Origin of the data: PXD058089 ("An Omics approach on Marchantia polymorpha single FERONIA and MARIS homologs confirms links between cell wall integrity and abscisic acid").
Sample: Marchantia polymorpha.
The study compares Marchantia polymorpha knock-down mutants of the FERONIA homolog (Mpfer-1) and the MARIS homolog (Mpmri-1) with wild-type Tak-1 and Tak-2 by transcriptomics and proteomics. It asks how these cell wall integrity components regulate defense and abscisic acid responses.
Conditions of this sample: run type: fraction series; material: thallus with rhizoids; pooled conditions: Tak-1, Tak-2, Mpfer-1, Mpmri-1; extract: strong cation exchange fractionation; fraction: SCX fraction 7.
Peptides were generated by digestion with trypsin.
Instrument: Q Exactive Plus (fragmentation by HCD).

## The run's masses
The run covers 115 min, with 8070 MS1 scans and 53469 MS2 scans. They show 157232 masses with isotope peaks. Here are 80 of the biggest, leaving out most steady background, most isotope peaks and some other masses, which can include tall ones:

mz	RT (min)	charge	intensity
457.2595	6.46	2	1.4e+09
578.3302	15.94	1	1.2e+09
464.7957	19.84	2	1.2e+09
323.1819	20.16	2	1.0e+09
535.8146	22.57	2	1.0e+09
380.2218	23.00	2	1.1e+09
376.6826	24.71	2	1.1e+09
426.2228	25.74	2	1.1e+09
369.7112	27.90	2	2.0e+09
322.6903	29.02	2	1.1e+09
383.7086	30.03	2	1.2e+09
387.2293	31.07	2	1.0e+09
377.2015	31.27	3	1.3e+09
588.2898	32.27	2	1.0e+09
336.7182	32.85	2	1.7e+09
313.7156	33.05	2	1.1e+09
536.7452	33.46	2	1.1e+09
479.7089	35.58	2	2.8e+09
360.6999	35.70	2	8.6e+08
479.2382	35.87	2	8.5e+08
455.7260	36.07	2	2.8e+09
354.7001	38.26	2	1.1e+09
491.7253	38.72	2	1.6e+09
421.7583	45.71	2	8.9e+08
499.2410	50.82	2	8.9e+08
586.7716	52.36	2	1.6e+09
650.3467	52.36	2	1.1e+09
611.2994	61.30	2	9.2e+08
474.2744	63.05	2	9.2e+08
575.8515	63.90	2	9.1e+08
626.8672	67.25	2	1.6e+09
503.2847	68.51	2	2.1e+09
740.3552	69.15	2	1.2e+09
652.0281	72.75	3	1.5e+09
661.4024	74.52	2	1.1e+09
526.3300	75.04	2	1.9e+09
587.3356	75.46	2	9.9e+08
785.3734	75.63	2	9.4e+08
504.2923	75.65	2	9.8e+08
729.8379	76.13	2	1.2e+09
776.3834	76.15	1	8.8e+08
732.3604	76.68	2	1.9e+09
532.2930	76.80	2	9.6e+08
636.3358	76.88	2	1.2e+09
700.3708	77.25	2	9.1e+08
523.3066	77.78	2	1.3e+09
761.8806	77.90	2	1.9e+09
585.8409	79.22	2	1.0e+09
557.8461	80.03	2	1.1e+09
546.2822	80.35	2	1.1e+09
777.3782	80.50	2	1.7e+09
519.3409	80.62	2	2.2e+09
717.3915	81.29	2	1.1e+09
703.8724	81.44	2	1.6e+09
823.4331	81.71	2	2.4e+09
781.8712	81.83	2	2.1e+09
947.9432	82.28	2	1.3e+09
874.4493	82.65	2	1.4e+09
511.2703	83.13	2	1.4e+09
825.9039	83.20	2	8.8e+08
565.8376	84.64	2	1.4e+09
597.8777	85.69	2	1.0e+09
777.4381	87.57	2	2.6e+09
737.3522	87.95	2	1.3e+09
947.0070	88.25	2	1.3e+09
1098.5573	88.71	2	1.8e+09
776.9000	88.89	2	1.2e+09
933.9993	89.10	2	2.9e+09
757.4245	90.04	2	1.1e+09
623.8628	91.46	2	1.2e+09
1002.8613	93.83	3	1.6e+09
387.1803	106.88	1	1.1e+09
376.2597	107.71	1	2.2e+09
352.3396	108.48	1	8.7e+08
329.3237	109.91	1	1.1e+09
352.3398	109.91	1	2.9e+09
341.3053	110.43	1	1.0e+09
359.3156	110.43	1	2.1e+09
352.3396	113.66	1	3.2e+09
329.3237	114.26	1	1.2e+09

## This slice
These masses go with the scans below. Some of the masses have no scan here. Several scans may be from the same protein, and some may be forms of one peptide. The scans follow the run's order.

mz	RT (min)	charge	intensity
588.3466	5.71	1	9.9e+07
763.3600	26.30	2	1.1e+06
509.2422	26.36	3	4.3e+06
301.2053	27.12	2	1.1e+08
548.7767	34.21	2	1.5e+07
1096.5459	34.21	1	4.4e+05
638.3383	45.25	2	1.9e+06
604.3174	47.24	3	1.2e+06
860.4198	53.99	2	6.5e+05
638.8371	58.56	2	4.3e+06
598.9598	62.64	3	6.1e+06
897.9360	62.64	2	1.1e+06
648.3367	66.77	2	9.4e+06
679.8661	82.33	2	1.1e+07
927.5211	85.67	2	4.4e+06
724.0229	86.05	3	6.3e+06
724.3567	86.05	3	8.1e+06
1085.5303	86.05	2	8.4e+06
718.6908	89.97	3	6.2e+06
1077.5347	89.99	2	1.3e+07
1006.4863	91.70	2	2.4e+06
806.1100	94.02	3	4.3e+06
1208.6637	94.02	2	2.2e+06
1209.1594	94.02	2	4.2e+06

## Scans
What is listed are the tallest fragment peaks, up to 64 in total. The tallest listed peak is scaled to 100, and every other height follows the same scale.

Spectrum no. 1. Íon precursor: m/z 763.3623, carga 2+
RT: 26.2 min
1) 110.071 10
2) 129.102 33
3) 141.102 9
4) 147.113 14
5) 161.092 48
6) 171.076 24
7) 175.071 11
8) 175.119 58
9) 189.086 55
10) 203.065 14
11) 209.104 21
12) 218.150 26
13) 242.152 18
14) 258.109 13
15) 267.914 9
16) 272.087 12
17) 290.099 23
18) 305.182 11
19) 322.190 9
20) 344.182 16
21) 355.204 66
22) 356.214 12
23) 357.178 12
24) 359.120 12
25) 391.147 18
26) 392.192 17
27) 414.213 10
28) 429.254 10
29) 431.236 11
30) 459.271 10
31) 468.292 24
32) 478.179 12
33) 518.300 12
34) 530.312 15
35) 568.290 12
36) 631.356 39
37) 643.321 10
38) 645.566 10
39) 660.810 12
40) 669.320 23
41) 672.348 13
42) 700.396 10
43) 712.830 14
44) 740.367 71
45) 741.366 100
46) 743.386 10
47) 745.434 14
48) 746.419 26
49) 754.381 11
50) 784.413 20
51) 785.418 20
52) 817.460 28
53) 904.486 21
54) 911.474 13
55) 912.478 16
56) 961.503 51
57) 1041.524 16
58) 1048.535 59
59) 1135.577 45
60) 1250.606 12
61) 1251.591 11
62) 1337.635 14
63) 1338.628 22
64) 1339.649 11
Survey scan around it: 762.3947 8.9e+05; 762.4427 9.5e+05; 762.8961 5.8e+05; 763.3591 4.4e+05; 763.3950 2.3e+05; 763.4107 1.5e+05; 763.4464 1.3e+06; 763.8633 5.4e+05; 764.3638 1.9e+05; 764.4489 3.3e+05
Peaks accounted for: 110.071 [immonium H]; 129.102 [y1-H2O]; 147.113 [y1]; 161.092 [a2]; 171.076 [b2-H2O]; 175.071 [SS internal]; 189.086 [b2]; 203.065 [SD internal]; 209.104 [HA internal]; 218.150 [y2]; 258.109 [b3-H2O]; 272.087 [SSD-H2O internal]; 290.099 [SSD internal]; 322.190 [IHA internal]; 355.204 [y3]; 391.147 [b4]; 414.213 [YIH internal]; 468.292 [y4]; 478.179 [b5]; 568.290 [y11^2]; 631.356 [y5]; 660.810 [y13-NH3^2]; 669.320 [y13^2]; 712.830 [y14^2]; 817.460 [y7]; 904.486 [y8]; 961.503 [y9]; 1048.535 [y10]; 1135.577 [y11]; 1250.606 [y12]; 1337.635 [y13]; 1338.628 [y13 isotope]
Rank 1: TSSDSSGSSVYIHAK (99%)

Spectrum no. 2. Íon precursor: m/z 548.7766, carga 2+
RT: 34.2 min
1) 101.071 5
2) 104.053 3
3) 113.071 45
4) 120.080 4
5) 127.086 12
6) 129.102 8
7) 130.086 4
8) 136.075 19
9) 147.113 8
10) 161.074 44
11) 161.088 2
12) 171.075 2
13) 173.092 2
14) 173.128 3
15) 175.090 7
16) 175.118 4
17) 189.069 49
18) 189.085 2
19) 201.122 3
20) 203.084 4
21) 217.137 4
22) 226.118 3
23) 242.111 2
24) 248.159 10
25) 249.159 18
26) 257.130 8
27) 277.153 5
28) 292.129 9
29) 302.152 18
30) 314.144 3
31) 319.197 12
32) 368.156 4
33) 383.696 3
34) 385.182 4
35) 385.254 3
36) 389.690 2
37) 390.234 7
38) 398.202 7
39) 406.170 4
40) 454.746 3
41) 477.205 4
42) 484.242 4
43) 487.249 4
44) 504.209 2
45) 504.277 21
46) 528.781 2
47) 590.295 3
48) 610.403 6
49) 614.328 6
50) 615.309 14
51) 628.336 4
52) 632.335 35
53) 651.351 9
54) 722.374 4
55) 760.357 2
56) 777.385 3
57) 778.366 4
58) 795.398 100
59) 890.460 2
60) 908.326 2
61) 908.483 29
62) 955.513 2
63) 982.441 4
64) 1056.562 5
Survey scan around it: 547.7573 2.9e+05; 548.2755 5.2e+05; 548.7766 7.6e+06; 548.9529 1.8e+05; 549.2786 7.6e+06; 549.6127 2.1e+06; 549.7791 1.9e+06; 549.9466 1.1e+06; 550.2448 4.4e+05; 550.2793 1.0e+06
Peaks accounted for: 101.071 [immonium Q]; 104.053 [immonium M]; 129.102 [y1-H2O]; 130.086 [y1-NH3]; 136.075 [immonium Y]; 147.113 [y1]; 161.074 [a2]; 173.092 [AT internal]; 189.069 [b2]; 248.159 [y2]; 249.159 [IY-CO internal]; 277.153 [IY internal]; 292.129 [YQ internal]; 302.152 [b3]; 314.144 [QNA internal]; 319.197 [y3]; 385.182 [QNAA internal]; 389.690 [y7-NH3^2]; 390.234 [y4]; 398.202 [y7^2]; 406.170 [YQN internal]; 454.746 [y8^2]; 477.205 [YQNA internal]; 487.249 [y5-NH3]; 504.277 [y5]; 614.328 [y6-H2O]; 615.309 [y6-NH3]; 632.335 [y6]; 777.385 [y7-H2O]; 795.398 [y7]; 908.483 [y8]
Rank 1: GMIYQNAATK (99%)
Likely interfering peptide: AMSTAQTSEEPKPLR [z=3] - 175.118 [y1]; 203.084 [b2]; 385.254 [y3]; 610.403 [y5]; 955.513 [y8]; 1056.562 [y9]

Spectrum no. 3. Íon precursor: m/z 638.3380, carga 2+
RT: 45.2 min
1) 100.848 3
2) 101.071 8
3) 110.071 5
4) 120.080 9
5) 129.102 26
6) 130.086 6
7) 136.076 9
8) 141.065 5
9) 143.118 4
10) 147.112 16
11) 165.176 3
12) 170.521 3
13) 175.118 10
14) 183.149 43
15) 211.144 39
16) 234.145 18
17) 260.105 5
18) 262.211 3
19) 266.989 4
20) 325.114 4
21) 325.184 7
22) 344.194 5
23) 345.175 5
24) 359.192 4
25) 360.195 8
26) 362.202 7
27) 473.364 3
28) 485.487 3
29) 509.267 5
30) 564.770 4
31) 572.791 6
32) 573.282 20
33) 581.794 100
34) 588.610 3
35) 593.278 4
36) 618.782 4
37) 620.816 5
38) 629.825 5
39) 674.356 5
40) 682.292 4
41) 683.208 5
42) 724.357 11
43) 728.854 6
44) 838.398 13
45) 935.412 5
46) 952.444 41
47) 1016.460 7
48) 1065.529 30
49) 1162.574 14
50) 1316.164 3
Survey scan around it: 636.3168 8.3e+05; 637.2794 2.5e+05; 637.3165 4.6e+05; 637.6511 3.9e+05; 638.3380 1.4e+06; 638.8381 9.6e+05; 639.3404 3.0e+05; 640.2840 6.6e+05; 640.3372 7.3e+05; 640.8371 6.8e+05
Peaks accounted for: 101.071 [immonium Q]; 120.080 [immonium F]; 129.102 [y1-H2O]; 130.086 [y1-NH3]; 147.112 [y1]; 183.149 [a2]; 211.144 [b2]; 234.145 [y2]; 325.184 [PLN internal]; 344.194 [y3-H2O]; 345.175 [y3-NH3]; 362.202 [y3]; 509.267 [y4]; 572.791 [y10-H2O^2]; 573.282 [y10-NH3^2]; 581.794 [y10^2]; 629.825 [p-NH3^2]; 724.357 [y6]; 838.398 [y7]; 935.412 [y8-NH3]; 952.444 [y8]; 1065.529 [y9]; 1162.574 [y10]
Rank 1: IPLNNSQFQSK (99%)

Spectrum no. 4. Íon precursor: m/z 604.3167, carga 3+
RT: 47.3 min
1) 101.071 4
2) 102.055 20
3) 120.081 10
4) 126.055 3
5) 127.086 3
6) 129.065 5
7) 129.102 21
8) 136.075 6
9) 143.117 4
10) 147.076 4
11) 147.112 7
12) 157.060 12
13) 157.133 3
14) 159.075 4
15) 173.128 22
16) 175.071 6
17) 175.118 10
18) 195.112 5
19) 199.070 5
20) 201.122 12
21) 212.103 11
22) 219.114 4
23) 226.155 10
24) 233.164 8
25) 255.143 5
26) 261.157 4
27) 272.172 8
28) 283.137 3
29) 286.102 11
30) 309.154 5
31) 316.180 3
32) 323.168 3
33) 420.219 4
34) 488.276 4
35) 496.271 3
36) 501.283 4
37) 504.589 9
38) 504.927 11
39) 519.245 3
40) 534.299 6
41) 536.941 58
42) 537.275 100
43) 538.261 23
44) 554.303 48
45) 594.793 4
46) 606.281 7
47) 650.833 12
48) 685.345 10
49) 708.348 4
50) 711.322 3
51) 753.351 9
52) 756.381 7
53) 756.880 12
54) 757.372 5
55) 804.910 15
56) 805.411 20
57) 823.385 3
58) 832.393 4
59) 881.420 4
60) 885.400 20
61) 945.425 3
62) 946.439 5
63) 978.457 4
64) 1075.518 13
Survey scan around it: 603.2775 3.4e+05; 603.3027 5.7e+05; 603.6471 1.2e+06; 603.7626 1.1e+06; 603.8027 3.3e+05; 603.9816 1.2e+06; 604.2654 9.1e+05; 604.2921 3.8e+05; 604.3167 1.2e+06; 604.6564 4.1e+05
Peaks accounted for: 101.071 [immonium Q]; 102.055 [immonium E]; 120.081 [immonium F]; 173.128 [a2]; 175.118 [y1]; 201.122 [b2]; 309.154 [PPN internal]; 323.168 [PPQ internal]; 504.589 [y13^3]; 504.927 [y13^3 isotope]; 519.245 [y4]; 534.299 [PPNPK internal]; 536.941 [y14^3]; 537.275 [y14^3 isotope]; 538.261 [y9^2]; 606.281 [y5]; 650.833 [y11^2]; 753.351 [y6]; 756.381 [y13^2]; 756.880 [y13^2 isotope]; 804.910 [y14^2]; 805.411 [y14^2 isotope]; 978.457 [y8]; 1075.518 [y9]
Rank 1: TVPPNPKPPQFSEQSR with an M+2 precursor (99%)

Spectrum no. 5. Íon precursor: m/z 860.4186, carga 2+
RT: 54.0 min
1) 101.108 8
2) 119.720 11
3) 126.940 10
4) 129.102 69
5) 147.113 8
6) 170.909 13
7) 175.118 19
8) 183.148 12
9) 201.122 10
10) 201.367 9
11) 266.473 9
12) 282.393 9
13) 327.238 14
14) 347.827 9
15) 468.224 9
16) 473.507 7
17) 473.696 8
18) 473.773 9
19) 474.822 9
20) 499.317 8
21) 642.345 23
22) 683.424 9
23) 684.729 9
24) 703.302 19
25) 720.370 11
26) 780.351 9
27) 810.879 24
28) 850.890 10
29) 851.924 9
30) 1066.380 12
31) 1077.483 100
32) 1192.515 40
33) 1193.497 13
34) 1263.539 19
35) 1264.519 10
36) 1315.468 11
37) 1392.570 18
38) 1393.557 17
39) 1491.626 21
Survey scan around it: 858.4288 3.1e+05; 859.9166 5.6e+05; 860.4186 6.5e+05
Peaks accounted for: 101.108 [a1]; 175.118 [y1]; 327.238 [b3]; 642.345 [b6]; 780.351 [y6]; 1077.483 [y9]; 1192.515 [y10]; 1263.539 [y11]
Rank 1: KVVEADPAEAEEFER with an M+1 precursor (90%)

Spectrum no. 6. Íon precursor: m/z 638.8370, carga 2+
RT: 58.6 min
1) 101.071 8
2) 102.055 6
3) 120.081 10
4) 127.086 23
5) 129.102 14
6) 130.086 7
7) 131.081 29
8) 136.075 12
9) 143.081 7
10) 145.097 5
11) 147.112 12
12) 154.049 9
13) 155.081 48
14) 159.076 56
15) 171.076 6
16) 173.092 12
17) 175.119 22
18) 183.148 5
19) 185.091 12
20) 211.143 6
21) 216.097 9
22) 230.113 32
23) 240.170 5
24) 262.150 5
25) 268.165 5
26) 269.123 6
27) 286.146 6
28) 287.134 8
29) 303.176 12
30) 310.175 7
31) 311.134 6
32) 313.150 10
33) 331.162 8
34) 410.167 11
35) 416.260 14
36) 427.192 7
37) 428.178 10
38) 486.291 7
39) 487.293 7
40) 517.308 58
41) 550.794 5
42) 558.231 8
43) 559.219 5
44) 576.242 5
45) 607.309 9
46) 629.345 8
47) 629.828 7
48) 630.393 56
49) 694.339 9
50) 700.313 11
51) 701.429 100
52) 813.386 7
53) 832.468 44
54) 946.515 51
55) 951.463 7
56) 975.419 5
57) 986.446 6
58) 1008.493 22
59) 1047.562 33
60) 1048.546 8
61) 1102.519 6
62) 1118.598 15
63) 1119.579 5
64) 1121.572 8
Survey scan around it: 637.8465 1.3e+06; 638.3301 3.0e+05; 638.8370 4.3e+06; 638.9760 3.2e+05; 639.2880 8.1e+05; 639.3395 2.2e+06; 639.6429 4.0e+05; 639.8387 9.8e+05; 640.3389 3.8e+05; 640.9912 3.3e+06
Peaks accounted for: 101.071 [immonium Q]; 131.081 [a2]; 143.081 [AA internal]; 145.097 [AT-CO internal]; 155.081 [AT-H2O internal]; 159.076 [b2]; 173.092 [AT internal]; 175.119 [y1]; 216.097 [TN internal]; 230.113 [b3]; 269.123 [ATN-H2O internal]; 287.134 [ATN internal]; 303.176 [y2]; 313.150 [b4-H2O]; 331.162 [b4]; 416.260 [y3]; 427.192 [b5-H2O]; 428.178 [b5-NH3]; 517.308 [y4]; 550.794 [y10-H2O^2]; 558.231 [b6-H2O]; 559.219 [b6-NH3]; 576.242 [b6]; 629.828 [p-H2O^2]; 630.393 [y5]; 701.429 [y6]; 832.468 [y7]; 946.515 [y8]; 1047.562 [y9]; 1118.598 [y10]
Rank 1: SAATNMAITLQR (99%)

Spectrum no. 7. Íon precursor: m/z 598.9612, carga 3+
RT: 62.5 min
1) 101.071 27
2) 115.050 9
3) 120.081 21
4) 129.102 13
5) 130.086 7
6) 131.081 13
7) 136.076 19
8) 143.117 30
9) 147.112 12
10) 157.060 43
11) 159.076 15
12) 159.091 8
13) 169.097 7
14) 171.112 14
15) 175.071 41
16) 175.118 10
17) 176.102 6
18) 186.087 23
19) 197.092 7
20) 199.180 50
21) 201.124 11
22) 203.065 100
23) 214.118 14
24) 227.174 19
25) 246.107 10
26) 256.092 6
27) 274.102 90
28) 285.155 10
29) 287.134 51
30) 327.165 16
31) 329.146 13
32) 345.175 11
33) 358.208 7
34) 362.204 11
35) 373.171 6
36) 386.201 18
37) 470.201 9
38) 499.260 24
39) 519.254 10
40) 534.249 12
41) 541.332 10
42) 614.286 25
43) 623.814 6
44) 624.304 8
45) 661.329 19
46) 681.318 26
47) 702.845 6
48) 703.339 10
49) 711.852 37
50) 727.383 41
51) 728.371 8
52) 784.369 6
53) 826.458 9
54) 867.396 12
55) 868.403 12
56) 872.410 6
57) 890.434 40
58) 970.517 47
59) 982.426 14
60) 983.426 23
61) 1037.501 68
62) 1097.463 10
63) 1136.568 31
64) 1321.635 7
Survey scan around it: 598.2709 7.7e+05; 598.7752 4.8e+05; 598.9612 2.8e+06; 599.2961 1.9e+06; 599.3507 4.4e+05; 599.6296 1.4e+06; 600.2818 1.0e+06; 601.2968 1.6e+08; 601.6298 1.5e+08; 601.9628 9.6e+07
Peaks accounted for: 101.071 [immonium Q]; 120.081 [immonium F]; 129.102 [y1-H2O]; 130.086 [y1-NH3]; 131.081 [TG-CO internal]; 136.076 [immonium Y]; 143.117 [AV-CO internal]; 147.112 [y1]; 159.076 [TG internal]; 171.112 [AV internal]; 175.071 [a2]; 186.087 [GQ internal]; 201.124 [VT internal]; 203.065 [b2]; 246.107 [a3]; 256.092 [b3-H2O]; 274.102 [b3]; 285.155 [GQV internal]; 287.134 [TGQ internal]; 345.175 [y3-NH3]; 362.204 [y3]; 373.171 [b4]; 386.201 [VTGQ internal]; 499.260 [y4]; 519.254 [y8^2]; 614.286 [y5]; 623.814 [y10-H2O^2]; 624.304 [y10-NH3^2]; 661.329 [y11^2]; 702.845 [y12-H2O^2]; 703.339 [y12-NH3^2]; 711.852 [y12^2]; 890.434 [y7]; 1037.501 [y8]; 1136.568 [y9]
Rank 1: SDAVTGQVFYIDHNTK (99%)

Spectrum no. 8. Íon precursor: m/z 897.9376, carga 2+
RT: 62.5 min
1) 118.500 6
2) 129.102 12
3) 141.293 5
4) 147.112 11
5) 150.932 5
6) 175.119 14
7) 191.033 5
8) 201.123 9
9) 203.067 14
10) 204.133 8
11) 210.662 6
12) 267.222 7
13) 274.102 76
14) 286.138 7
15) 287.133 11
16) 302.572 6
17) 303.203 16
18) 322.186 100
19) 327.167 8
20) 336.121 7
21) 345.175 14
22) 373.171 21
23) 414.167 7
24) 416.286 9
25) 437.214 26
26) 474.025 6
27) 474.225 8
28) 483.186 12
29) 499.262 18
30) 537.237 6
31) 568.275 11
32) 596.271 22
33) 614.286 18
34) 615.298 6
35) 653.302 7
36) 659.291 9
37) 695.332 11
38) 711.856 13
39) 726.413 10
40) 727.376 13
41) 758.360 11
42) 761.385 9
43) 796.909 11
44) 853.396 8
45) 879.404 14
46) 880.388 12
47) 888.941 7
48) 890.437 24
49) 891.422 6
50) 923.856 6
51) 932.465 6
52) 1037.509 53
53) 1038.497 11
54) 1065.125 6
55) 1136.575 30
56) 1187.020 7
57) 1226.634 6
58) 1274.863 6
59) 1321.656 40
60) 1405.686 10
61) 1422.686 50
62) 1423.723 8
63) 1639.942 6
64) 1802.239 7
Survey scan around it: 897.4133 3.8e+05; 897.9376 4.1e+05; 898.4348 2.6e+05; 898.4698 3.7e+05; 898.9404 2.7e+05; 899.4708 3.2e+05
The same neutral mass as scan 7, in a different charge state and at about the same time. Recurring here: scan 7's b4, y1, y4, y5, y7, y8, y9 and y12^2.
Peaks accounted for: 129.102 [y1-H2O]; 147.112 [y1]; 201.123 [VT internal]; 203.067 [b2]; 274.102 [b3]; 286.138 [DAV internal]; 287.133 [TGQ internal]; 345.175 [y3-NH3]; 373.171 [b4]; 474.225 [b5]; 499.262 [y4]; 596.271 [y5-H2O]; 614.286 [y5]; 659.291 [b7]; 711.856 [y12^2]; 727.376 [y6]; 758.360 [b8]; 761.385 [y13^2]; 796.909 [y14^2]; 888.941 [p-H2O^2]; 890.437 [y7]; 1037.509 [y8]; 1136.575 [y9]; 1321.656 [y11]; 1405.686 [y12-NH3]; 1422.686 [y12]
Rank 1: SDAVTGQVFYIDHNTK (99%)

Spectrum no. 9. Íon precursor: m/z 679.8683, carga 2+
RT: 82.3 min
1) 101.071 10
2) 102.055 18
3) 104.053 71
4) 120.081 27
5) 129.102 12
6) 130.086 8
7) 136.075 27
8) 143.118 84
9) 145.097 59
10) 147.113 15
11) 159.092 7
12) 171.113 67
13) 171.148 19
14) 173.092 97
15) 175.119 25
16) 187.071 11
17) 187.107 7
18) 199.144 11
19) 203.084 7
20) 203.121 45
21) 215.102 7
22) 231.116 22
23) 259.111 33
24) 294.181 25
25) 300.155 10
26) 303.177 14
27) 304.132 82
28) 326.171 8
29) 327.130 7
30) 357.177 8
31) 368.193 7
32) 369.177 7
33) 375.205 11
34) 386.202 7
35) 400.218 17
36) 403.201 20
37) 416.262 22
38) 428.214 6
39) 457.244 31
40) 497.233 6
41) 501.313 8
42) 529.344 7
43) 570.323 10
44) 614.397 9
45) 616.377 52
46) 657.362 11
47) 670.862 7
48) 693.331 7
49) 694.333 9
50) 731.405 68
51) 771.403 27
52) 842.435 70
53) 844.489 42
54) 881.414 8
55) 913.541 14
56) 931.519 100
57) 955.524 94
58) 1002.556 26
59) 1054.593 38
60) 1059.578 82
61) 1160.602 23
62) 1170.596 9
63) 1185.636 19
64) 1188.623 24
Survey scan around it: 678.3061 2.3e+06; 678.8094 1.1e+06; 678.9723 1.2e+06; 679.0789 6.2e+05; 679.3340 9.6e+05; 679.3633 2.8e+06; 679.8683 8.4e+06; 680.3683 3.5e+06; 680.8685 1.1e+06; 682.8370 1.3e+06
Peaks accounted for: 101.071 [immonium Q]; 102.055 [immonium E]; 143.118 [a2]; 171.113 [b2]; 175.119 [y1]; 300.155 [b3]; 303.177 [y2]; 357.177 [b4]; 400.218 [a5]; 416.262 [y3]; 428.214 [b5]; 497.233 [b6-H2O]; 529.344 [y4]; 616.377 [y5]; 670.862 [p-H2O^2]; 731.405 [y6]; 844.489 [y7]; 931.519 [y8]; 1002.556 [y9]; 1059.578 [y10]; 1188.623 [y11]
Rank 1: GLEGASLDSLLQR (99%)

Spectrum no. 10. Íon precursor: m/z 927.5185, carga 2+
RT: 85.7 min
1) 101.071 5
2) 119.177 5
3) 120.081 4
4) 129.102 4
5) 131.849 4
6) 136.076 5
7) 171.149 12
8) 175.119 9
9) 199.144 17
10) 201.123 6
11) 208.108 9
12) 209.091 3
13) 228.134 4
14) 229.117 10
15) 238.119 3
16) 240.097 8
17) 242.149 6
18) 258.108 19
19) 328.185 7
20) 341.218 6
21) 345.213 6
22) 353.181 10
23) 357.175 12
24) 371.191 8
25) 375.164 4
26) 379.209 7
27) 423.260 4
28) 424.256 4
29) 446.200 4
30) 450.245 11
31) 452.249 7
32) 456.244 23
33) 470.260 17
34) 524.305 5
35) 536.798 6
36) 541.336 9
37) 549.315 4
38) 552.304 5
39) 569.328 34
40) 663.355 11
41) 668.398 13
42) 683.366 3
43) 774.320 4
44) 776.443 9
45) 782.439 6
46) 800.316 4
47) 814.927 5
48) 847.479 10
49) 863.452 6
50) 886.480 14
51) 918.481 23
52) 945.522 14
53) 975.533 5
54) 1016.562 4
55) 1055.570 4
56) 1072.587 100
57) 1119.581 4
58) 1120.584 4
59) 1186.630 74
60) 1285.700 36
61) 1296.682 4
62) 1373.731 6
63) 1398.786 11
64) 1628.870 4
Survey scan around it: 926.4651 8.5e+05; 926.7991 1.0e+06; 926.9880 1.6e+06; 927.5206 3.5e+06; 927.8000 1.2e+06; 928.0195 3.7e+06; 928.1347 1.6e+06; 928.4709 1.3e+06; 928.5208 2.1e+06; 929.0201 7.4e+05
Peaks accounted for: 101.071 [immonium Q]; 120.081 [immonium F]; 171.149 [a2]; 175.119 [y1]; 199.144 [b2]; 201.123 [VE-CO internal]; 228.134 [LN internal]; 229.117 [VE internal]; 240.097 [EQ-H2O internal]; 242.149 [QL internal]; 258.108 [EQ internal]; 328.185 [b3]; 341.218 [QLV internal]; 353.181 [EQL-H2O internal]; 357.175 [VEQ internal]; 371.191 [EQL internal]; 379.209 [y3]; 424.256 [LVNP internal]; 450.245 [y4]; 456.244 [b4]; 470.260 [VEQL internal]; 536.798 [y10^2]; 541.336 [a5]; 549.315 [y5]; 552.304 [b5-NH3]; 569.328 [b5]; 663.355 [y6]; 668.398 [b6]; 776.443 [y7]; 782.439 [b7]; 847.479 [y8]; 975.533 [y9]; 1055.570 [y10-NH3]; 1072.587 [y10]; 1186.630 [y11]; 1285.700 [y12]; 1398.786 [y13]
Rank 1: VVEQLVNPQALNVAGFR (99%)

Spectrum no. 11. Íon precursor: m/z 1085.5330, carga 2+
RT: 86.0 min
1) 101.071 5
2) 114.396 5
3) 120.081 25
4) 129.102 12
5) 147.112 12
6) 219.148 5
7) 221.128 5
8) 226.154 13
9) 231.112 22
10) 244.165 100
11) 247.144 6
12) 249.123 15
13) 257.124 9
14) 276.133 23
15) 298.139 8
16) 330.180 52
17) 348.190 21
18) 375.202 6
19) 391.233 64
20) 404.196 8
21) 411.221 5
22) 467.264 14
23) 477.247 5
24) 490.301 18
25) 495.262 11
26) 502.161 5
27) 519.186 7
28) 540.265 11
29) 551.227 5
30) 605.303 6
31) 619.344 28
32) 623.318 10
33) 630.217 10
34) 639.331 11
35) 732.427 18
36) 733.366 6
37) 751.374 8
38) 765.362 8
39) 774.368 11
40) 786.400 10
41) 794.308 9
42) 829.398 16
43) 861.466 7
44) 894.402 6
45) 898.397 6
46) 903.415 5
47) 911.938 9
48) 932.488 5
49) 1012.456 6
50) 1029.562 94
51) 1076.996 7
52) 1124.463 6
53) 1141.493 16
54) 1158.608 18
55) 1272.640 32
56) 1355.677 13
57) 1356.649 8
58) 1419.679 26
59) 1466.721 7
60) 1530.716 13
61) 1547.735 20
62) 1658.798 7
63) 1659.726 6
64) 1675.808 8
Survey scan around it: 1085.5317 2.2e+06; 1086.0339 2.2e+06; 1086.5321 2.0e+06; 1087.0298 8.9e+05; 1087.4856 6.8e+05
Peaks accounted for: 101.071 [immonium Q]; 120.081 [immonium F]; 129.102 [y1-H2O]; 147.112 [y1]; 219.148 [VF-CO internal]; 221.128 [a2]; 226.154 [y2-H2O]; 231.112 [b2-H2O]; 244.165 [y2]; 247.144 [VF internal]; 249.123 [b2]; 257.124 [QQ internal]; 276.133 [FQ internal]; 298.139 [EPA internal]; 330.180 [b3-H2O]; 348.190 [b3]; 375.202 [VFQ internal]; 391.233 [y3]; 411.221 [PAEI internal]; 467.264 [a4]; 477.247 [b4-H2O]; 490.301 [y4]; 495.262 [b4]; 519.186 [QM(ox)NE internal]; 540.265 [PAEIE internal]; 551.227 [FQQM(ox) internal]; 605.303 [b5-H2O]; 619.344 [y5]; 623.318 [b5]; 639.331 [PAEIEV internal]; 732.427 [y6]; 733.366 [b6-H2O]; 751.374 [b6]; 765.362 [y13-H2O^2]; 774.368 [y13^2]; 829.398 [y14-H2O^2]; 861.466 [y7]; 898.397 [b7]; 903.415 [y15-NH3^2]; 911.938 [y15^2]; 1012.456 [b8]; 1029.562 [y9]; 1124.463 [b9-NH3]; 1141.493 [b9]; 1158.608 [y10]; 1272.640 [y11]; 1355.677 [y12-CH4SO]; 1419.679 [y12]; 1530.716 [y13-NH3]; 1547.735 [y13]; 1675.808 [y14]
Rank 1: FTVFQQM(ox)NEPAEIEVFPK (99%)

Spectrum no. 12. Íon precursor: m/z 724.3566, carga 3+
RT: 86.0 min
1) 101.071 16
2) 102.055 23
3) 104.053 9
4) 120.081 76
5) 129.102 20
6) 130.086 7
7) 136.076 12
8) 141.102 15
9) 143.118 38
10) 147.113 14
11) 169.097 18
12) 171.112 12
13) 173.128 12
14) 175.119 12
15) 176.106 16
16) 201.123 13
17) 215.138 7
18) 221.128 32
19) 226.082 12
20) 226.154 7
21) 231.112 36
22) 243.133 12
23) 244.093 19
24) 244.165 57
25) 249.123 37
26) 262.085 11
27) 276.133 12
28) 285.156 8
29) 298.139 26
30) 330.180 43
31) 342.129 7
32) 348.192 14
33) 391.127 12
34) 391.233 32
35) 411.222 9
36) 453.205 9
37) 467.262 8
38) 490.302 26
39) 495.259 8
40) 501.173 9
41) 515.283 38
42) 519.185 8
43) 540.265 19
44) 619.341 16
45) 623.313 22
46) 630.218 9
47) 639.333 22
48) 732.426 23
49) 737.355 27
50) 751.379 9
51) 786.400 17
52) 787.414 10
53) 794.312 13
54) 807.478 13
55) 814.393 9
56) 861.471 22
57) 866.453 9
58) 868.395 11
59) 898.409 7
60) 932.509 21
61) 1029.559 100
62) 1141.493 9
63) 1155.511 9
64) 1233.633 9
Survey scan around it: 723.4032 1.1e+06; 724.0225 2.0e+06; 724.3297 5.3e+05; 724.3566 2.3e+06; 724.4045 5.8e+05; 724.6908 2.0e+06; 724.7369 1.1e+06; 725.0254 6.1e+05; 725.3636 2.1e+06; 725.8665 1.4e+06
Peaks accounted for: 101.071 [immonium Q]; 102.055 [immonium E]; 104.053 [immonium M]; 120.081 [immonium F]; 129.102 [y1-H2O]; 130.086 [y1-NH3]; 141.102 [PA-CO internal]; 147.113 [y1]; 169.097 [PA internal]; 173.128 [TV-CO internal]; 201.123 [TV internal]; 215.138 [EI-CO internal]; 221.128 [a2]; 226.082 [NE-H2O internal]; 226.154 [y2-H2O]; 231.112 [b2-H2O]; 243.133 [EI internal]; 244.093 [NE internal]; 244.165 [y2]; 249.123 [b2]; 262.085 [M(ox)N internal]; 276.133 [FQ internal]; 298.139 [EPA internal]; 330.180 [b3-H2O]; 348.192 [b3]; 391.127 [M(ox)NE internal]; 391.233 [y3]; 411.222 [PAEI internal]; 467.262 [a4]; 490.302 [y4]; 495.259 [b4]; 515.283 [y9^2]; 519.185 [QM(ox)NE internal]; 540.265 [PAEIE internal]; 619.341 [y5]; 623.313 [b5]; 639.333 [PAEIEV internal]; 732.426 [y6]; 751.379 [b6]; 861.471 [y7]; 898.409 [b7]; 932.509 [y8]; 1029.559 [y9]; 1141.493 [b9]
Rank 1: FTVFQQM(ox)NEPAEIEVFPK with an M+1 precursor (99%)

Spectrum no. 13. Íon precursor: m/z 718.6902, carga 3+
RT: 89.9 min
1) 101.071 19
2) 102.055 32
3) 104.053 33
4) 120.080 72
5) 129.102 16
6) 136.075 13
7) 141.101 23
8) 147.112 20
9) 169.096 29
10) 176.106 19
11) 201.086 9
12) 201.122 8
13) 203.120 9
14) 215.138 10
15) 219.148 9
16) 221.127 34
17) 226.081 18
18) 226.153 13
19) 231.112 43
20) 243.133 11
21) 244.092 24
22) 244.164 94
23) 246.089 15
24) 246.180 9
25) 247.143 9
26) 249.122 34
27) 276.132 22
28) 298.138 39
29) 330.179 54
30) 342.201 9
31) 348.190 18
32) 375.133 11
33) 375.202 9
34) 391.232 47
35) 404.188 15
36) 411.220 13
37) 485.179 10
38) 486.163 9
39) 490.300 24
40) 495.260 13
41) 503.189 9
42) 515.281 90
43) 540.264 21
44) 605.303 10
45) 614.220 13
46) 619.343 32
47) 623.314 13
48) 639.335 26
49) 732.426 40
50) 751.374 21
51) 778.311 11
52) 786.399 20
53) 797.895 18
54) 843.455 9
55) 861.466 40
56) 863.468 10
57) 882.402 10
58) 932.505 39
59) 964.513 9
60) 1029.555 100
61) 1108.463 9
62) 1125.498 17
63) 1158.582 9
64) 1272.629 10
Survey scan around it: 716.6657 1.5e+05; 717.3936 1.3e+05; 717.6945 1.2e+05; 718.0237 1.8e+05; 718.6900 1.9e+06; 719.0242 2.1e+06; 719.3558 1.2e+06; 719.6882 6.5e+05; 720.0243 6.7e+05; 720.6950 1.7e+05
Relative to scan 11, this peptide measures about 16.00 Da lighter. Recurring here: scan 11's y2, y3, y4, y5, y6, y7, y9 and y11. Shifted by that mass: scan 11's b9 to 1125.498.
Peaks accounted for: 101.071 [immonium Q]; 102.055 [immonium E]; 104.053 [immonium M]; 120.080 [immonium F]; 129.102 [y1-H2O]; 141.101 [PA-CO internal]; 147.112 [y1]; 169.096 [PA internal]; 201.086 [AE internal]; 201.122 [TV internal]; 215.138 [EI-CO internal]; 219.148 [VF-CO internal]; 221.127 [a2]; 226.081 [NE-H2O internal]; 226.153 [y2-H2O]; 231.112 [b2-H2O]; 243.133 [EI internal]; 244.092 [NE internal]; 244.164 [y2]; 246.089 [MN internal]; 247.143 [VF internal]; 249.122 [b2]; 276.132 [FQ internal]; 298.138 [EPA internal]; 330.179 [b3-H2O]; 342.201 [IEV internal]; 348.190 [b3]; 375.133 [MNE internal]; 375.202 [VFQ internal]; 391.232 [y3]; 404.188 [FQQ internal]; 411.220 [PAEI internal]; 490.300 [y4]; 495.260 [b4]; 503.189 [QMNE internal]; 515.281 [y9^2]; 540.264 [PAEIE internal]; 605.303 [b5-H2O]; 619.343 [y5]; 623.314 [b5]; 639.335 [PAEIEV internal]; 732.426 [y6]; 751.374 [b6]; 843.455 [y7-H2O]; 861.466 [y7]; 932.505 [y8]; 1029.555 [y9]; 1108.463 [b9-NH3]; 1125.498 [b9]; 1272.629 [y11]
Rank 1: FTVFQQMNEPAEIEVFPK (99%)

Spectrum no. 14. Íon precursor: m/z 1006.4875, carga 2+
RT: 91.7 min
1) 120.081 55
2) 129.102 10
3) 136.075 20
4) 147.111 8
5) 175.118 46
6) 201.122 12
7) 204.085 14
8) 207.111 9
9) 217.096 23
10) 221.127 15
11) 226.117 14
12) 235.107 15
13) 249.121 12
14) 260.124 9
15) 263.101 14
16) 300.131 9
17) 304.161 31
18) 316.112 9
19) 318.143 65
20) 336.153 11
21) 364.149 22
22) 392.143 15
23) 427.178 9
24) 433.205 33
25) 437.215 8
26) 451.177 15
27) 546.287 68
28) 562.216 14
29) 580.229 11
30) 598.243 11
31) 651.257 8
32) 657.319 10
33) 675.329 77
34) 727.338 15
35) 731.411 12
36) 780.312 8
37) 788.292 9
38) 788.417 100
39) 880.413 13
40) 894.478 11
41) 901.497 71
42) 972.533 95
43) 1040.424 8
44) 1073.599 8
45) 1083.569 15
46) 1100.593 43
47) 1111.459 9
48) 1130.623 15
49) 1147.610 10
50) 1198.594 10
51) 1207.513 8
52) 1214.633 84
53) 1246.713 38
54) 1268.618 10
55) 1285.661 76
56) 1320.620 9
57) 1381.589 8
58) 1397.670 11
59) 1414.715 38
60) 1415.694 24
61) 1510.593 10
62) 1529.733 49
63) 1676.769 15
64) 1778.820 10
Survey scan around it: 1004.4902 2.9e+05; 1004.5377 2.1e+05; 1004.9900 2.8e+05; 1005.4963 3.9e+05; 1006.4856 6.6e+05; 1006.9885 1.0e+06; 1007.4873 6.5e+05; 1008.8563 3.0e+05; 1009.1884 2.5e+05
Peaks accounted for: 120.081 [immonium F]; 175.118 [y1]; 207.111 [a2]; 217.096 [b2-H2O]; 221.127 [TF-CO internal]; 235.107 [b2]; 249.121 [TF internal]; 263.101 [FD internal]; 304.161 [y2]; 316.112 [DEA internal]; 318.143 [b3-H2O]; 336.153 [b3]; 364.149 [TFD internal]; 392.143 [FDE internal]; 433.205 [y3]; 451.177 [STFD internal]; 546.287 [y4]; 598.243 [b5]; 657.319 [y5-H2O]; 675.329 [y5]; 780.312 [b7-H2O]; 788.417 [y6]; 901.497 [y7]; 972.533 [y8]; 1040.424 [b9]; 1083.569 [y9-NH3]; 1100.593 [y9]; 1111.459 [b10]; 1207.513 [b11-NH3]; 1214.633 [y10]; 1285.661 [y11]; 1320.620 [b12-NH3]; 1397.670 [y12-NH3]; 1414.715 [y12]; 1529.733 [y13]
Rank 1: FSTFDEANQALLELEER (99%)

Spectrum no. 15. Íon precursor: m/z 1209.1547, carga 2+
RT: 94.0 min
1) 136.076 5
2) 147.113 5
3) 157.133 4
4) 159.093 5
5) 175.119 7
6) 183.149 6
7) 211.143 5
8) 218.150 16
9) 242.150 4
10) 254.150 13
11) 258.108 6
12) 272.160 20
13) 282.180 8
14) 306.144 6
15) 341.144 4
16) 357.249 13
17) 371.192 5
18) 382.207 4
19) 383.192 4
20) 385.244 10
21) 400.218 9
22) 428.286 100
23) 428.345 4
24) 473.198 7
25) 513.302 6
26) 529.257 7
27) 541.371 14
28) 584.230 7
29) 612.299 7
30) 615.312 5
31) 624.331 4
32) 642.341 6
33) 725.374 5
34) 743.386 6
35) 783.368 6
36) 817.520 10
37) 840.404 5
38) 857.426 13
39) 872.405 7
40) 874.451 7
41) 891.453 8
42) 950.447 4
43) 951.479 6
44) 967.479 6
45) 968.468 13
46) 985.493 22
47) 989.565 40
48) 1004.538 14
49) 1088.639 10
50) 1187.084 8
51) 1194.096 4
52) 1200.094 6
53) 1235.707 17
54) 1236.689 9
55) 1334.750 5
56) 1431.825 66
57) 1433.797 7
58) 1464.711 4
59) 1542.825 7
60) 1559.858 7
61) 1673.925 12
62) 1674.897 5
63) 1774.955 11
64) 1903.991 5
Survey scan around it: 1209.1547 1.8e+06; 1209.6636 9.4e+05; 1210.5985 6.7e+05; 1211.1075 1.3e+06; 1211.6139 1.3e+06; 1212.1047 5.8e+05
Peaks accounted for: 136.076 [immonium Y]; 147.113 [y1]; 183.149 [LP-CO internal]; 211.143 [LP internal]; 218.150 [y2]; 242.150 [IQ internal]; 254.150 [b3-H2O]; 258.108 [QE internal]; 272.160 [b3]; 282.180 [PIA internal]; 357.249 [a4]; 371.192 [IQE internal]; 385.244 [b4]; 400.218 [SAIQ internal]; 428.286 [y4]; 473.198 [QETN internal]; 513.302 [b5]; 541.371 [y5]; 615.312 [PVFVGD internal]; 624.331 [b6-H2O]; 642.341 [b6]; 725.374 [b7-H2O]; 743.386 [b7]; 817.520 [y7]; 840.404 [b8-NH3]; 857.426 [b8]; 967.479 [b9-H2O]; 968.468 [b9-NH3]; 985.493 [b9]; 989.565 [y9]; 1088.639 [y10]; 1235.707 [y11]; 1334.750 [y12]; 1431.825 [y13]; 1559.858 [y14]; 1673.925 [y15]; 1774.955 [y16]; 1903.991 [y17]
Rank 1: ISAIQETNQPVFVGDYLLPIAK with an M+1 precursor (90%)

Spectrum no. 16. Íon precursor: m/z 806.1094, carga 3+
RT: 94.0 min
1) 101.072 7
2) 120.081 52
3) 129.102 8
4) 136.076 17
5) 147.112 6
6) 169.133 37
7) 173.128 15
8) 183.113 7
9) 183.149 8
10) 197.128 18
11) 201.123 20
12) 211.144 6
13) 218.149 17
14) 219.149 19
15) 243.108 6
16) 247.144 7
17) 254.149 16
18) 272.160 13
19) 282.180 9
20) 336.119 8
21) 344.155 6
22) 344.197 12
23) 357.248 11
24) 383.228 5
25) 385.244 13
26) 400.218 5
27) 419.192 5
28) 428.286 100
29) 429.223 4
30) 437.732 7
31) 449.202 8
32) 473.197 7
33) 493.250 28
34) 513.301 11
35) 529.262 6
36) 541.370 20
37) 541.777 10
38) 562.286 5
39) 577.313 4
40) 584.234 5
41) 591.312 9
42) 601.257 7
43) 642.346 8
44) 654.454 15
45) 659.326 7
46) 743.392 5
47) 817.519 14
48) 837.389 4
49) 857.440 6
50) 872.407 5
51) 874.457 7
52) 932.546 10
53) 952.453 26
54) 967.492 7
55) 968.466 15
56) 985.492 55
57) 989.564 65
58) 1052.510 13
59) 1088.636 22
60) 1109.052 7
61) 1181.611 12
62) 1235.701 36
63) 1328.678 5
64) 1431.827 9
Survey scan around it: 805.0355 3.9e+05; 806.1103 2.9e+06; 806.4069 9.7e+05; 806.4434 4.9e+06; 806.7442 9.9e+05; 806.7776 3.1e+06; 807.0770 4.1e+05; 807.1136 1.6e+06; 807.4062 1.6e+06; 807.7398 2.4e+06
Peaks accounted for: 101.072 [immonium Q]; 120.081 [immonium F]; 129.102 [y1-H2O]; 136.076 [immonium Y]; 147.112 [y1]; 169.133 [PV-CO internal]; 173.128 [a2]; 183.113 [b2-H2O]; 183.149 [LP-CO internal]; 197.128 [PV internal]; 201.123 [b2]; 211.144 [LP internal]; 218.149 [y2]; 219.149 [VF-CO internal]; 243.108 [NQ internal]; 247.144 [VF internal]; 254.149 [b3-H2O]; 272.160 [b3]; 282.180 [PIA internal]; 336.119 [GDY internal]; 344.155 [TNQ internal]; 344.197 [PVF internal]; 357.248 [a4]; 385.244 [b4]; 400.218 [SAIQ internal]; 419.192 [FVGD internal]; 428.286 [y4]; 449.202 [GDYL internal]; 473.197 [QETN internal]; 513.301 [b5]; 541.370 [y5]; 642.346 [b6]; 654.454 [y6]; 743.392 [b7]; 817.519 [y7]; 857.440 [b8]; 932.546 [y8]; 968.466 [b9-NH3]; 985.492 [b9]; 989.564 [y9]; 1088.636 [y10]; 1181.611 [b11]; 1235.701 [y11]; 1328.678 [b12]; 1431.827 [y13]
Rank 1: ISAIQETNQPVFVGDYLLPIAK (99%)

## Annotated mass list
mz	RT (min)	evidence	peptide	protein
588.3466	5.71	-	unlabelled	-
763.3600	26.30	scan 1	TSSDSSGSSVYIHAK	SAC domain-containing protein (A0AAF6BSJ2)
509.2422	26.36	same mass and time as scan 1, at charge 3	TSSDSSGSSVYIHAK	SAC domain-containing protein (A0AAF6BSJ2)
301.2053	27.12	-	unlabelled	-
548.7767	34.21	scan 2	GMIYQNAATK	Dirigent protein (A0AAF6B485)
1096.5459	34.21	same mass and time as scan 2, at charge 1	GMIYQNAATK	Dirigent protein (A0AAF6B485)
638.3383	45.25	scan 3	IPLNNSQFQSK	SAC domain-containing protein (A0AAF6BSJ2)
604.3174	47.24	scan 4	TVPPNPKPPQFSEQSR with an M+2 precursor	SAC domain-containing protein (A0AAF6BSJ2)
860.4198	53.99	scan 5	KVVEADPAEAEEFER with an M+1 precursor	MIF4G domain-containing protein (A0AAF6B9M2)
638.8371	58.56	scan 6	SAATNMAITLQR	SAC domain-containing protein (A0AAF6BSJ2)
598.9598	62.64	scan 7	SDAVTGQVFYIDHNTK	SAC domain-containing protein (A0AAF6BSJ2)
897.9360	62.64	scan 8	SDAVTGQVFYIDHNTK	SAC domain-containing protein (A0AAF6BSJ2)
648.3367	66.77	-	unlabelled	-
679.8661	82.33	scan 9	GLEGASLDSLLQR	MIF4G domain-containing protein (A0AAF6B9M2)
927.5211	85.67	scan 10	VVEQLVNPQALNVAGFR	SAC domain-containing protein (A0AAF6BSJ2)
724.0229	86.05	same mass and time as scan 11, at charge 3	FTVFQQM(ox)NEPAEIEVFPK	Dirigent protein (A0AAF6B485)
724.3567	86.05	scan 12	FTVFQQM(ox)NEPAEIEVFPK with an M+1 precursor	Dirigent protein (A0AAF6B485)
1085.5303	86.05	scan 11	FTVFQQM(ox)NEPAEIEVFPK	Dirigent protein (A0AAF6B485)
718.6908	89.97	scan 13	FTVFQQMNEPAEIEVFPK	Dirigent protein (A0AAF6B485)
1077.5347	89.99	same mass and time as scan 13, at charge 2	FTVFQQMNEPAEIEVFPK	Dirigent protein (A0AAF6B485)
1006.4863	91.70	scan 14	FSTFDEANQALLELEER	MIF4G domain-containing protein (A0AAF6B9M2)
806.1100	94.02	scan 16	ISAIQETNQPVFVGDYLLPIAK	SAC domain-containing protein (A0AAF6BSJ2)
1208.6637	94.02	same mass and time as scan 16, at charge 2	ISAIQETNQPVFVGDYLLPIAK	SAC domain-containing protein (A0AAF6BSJ2)
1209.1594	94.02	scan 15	ISAIQETNQPVFVGDYLLPIAK with an M+1 precursor	SAC domain-containing protein (A0AAF6BSJ2)

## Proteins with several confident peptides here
- Scans 1, 3, 4, 6, 7, 8, 10, 15 and 16: 7 peptides of SAC domain-containing protein (Mp_6g15950, A0AAF6BSJ2). These scans cover residues 130-140, 530-545, 619-630, 857-872, 1435-1449, 1503-1519 and 1564-1585 of its 1661 residues.
- Scans 2, 11, 12 and 13: 2 peptides of Dirigent protein (Mp_3g24140, A0AAF6B485). These scans cover residues 36-63 of its 171 residues.
- Scans 5, 9 and 14: 3 peptides of MIF4G domain-containing protein (Mp_4g13780, A0AAF6B9M2). These scans cover residues 471-483, 886-902 and 1024-1038 of its 1207 residues.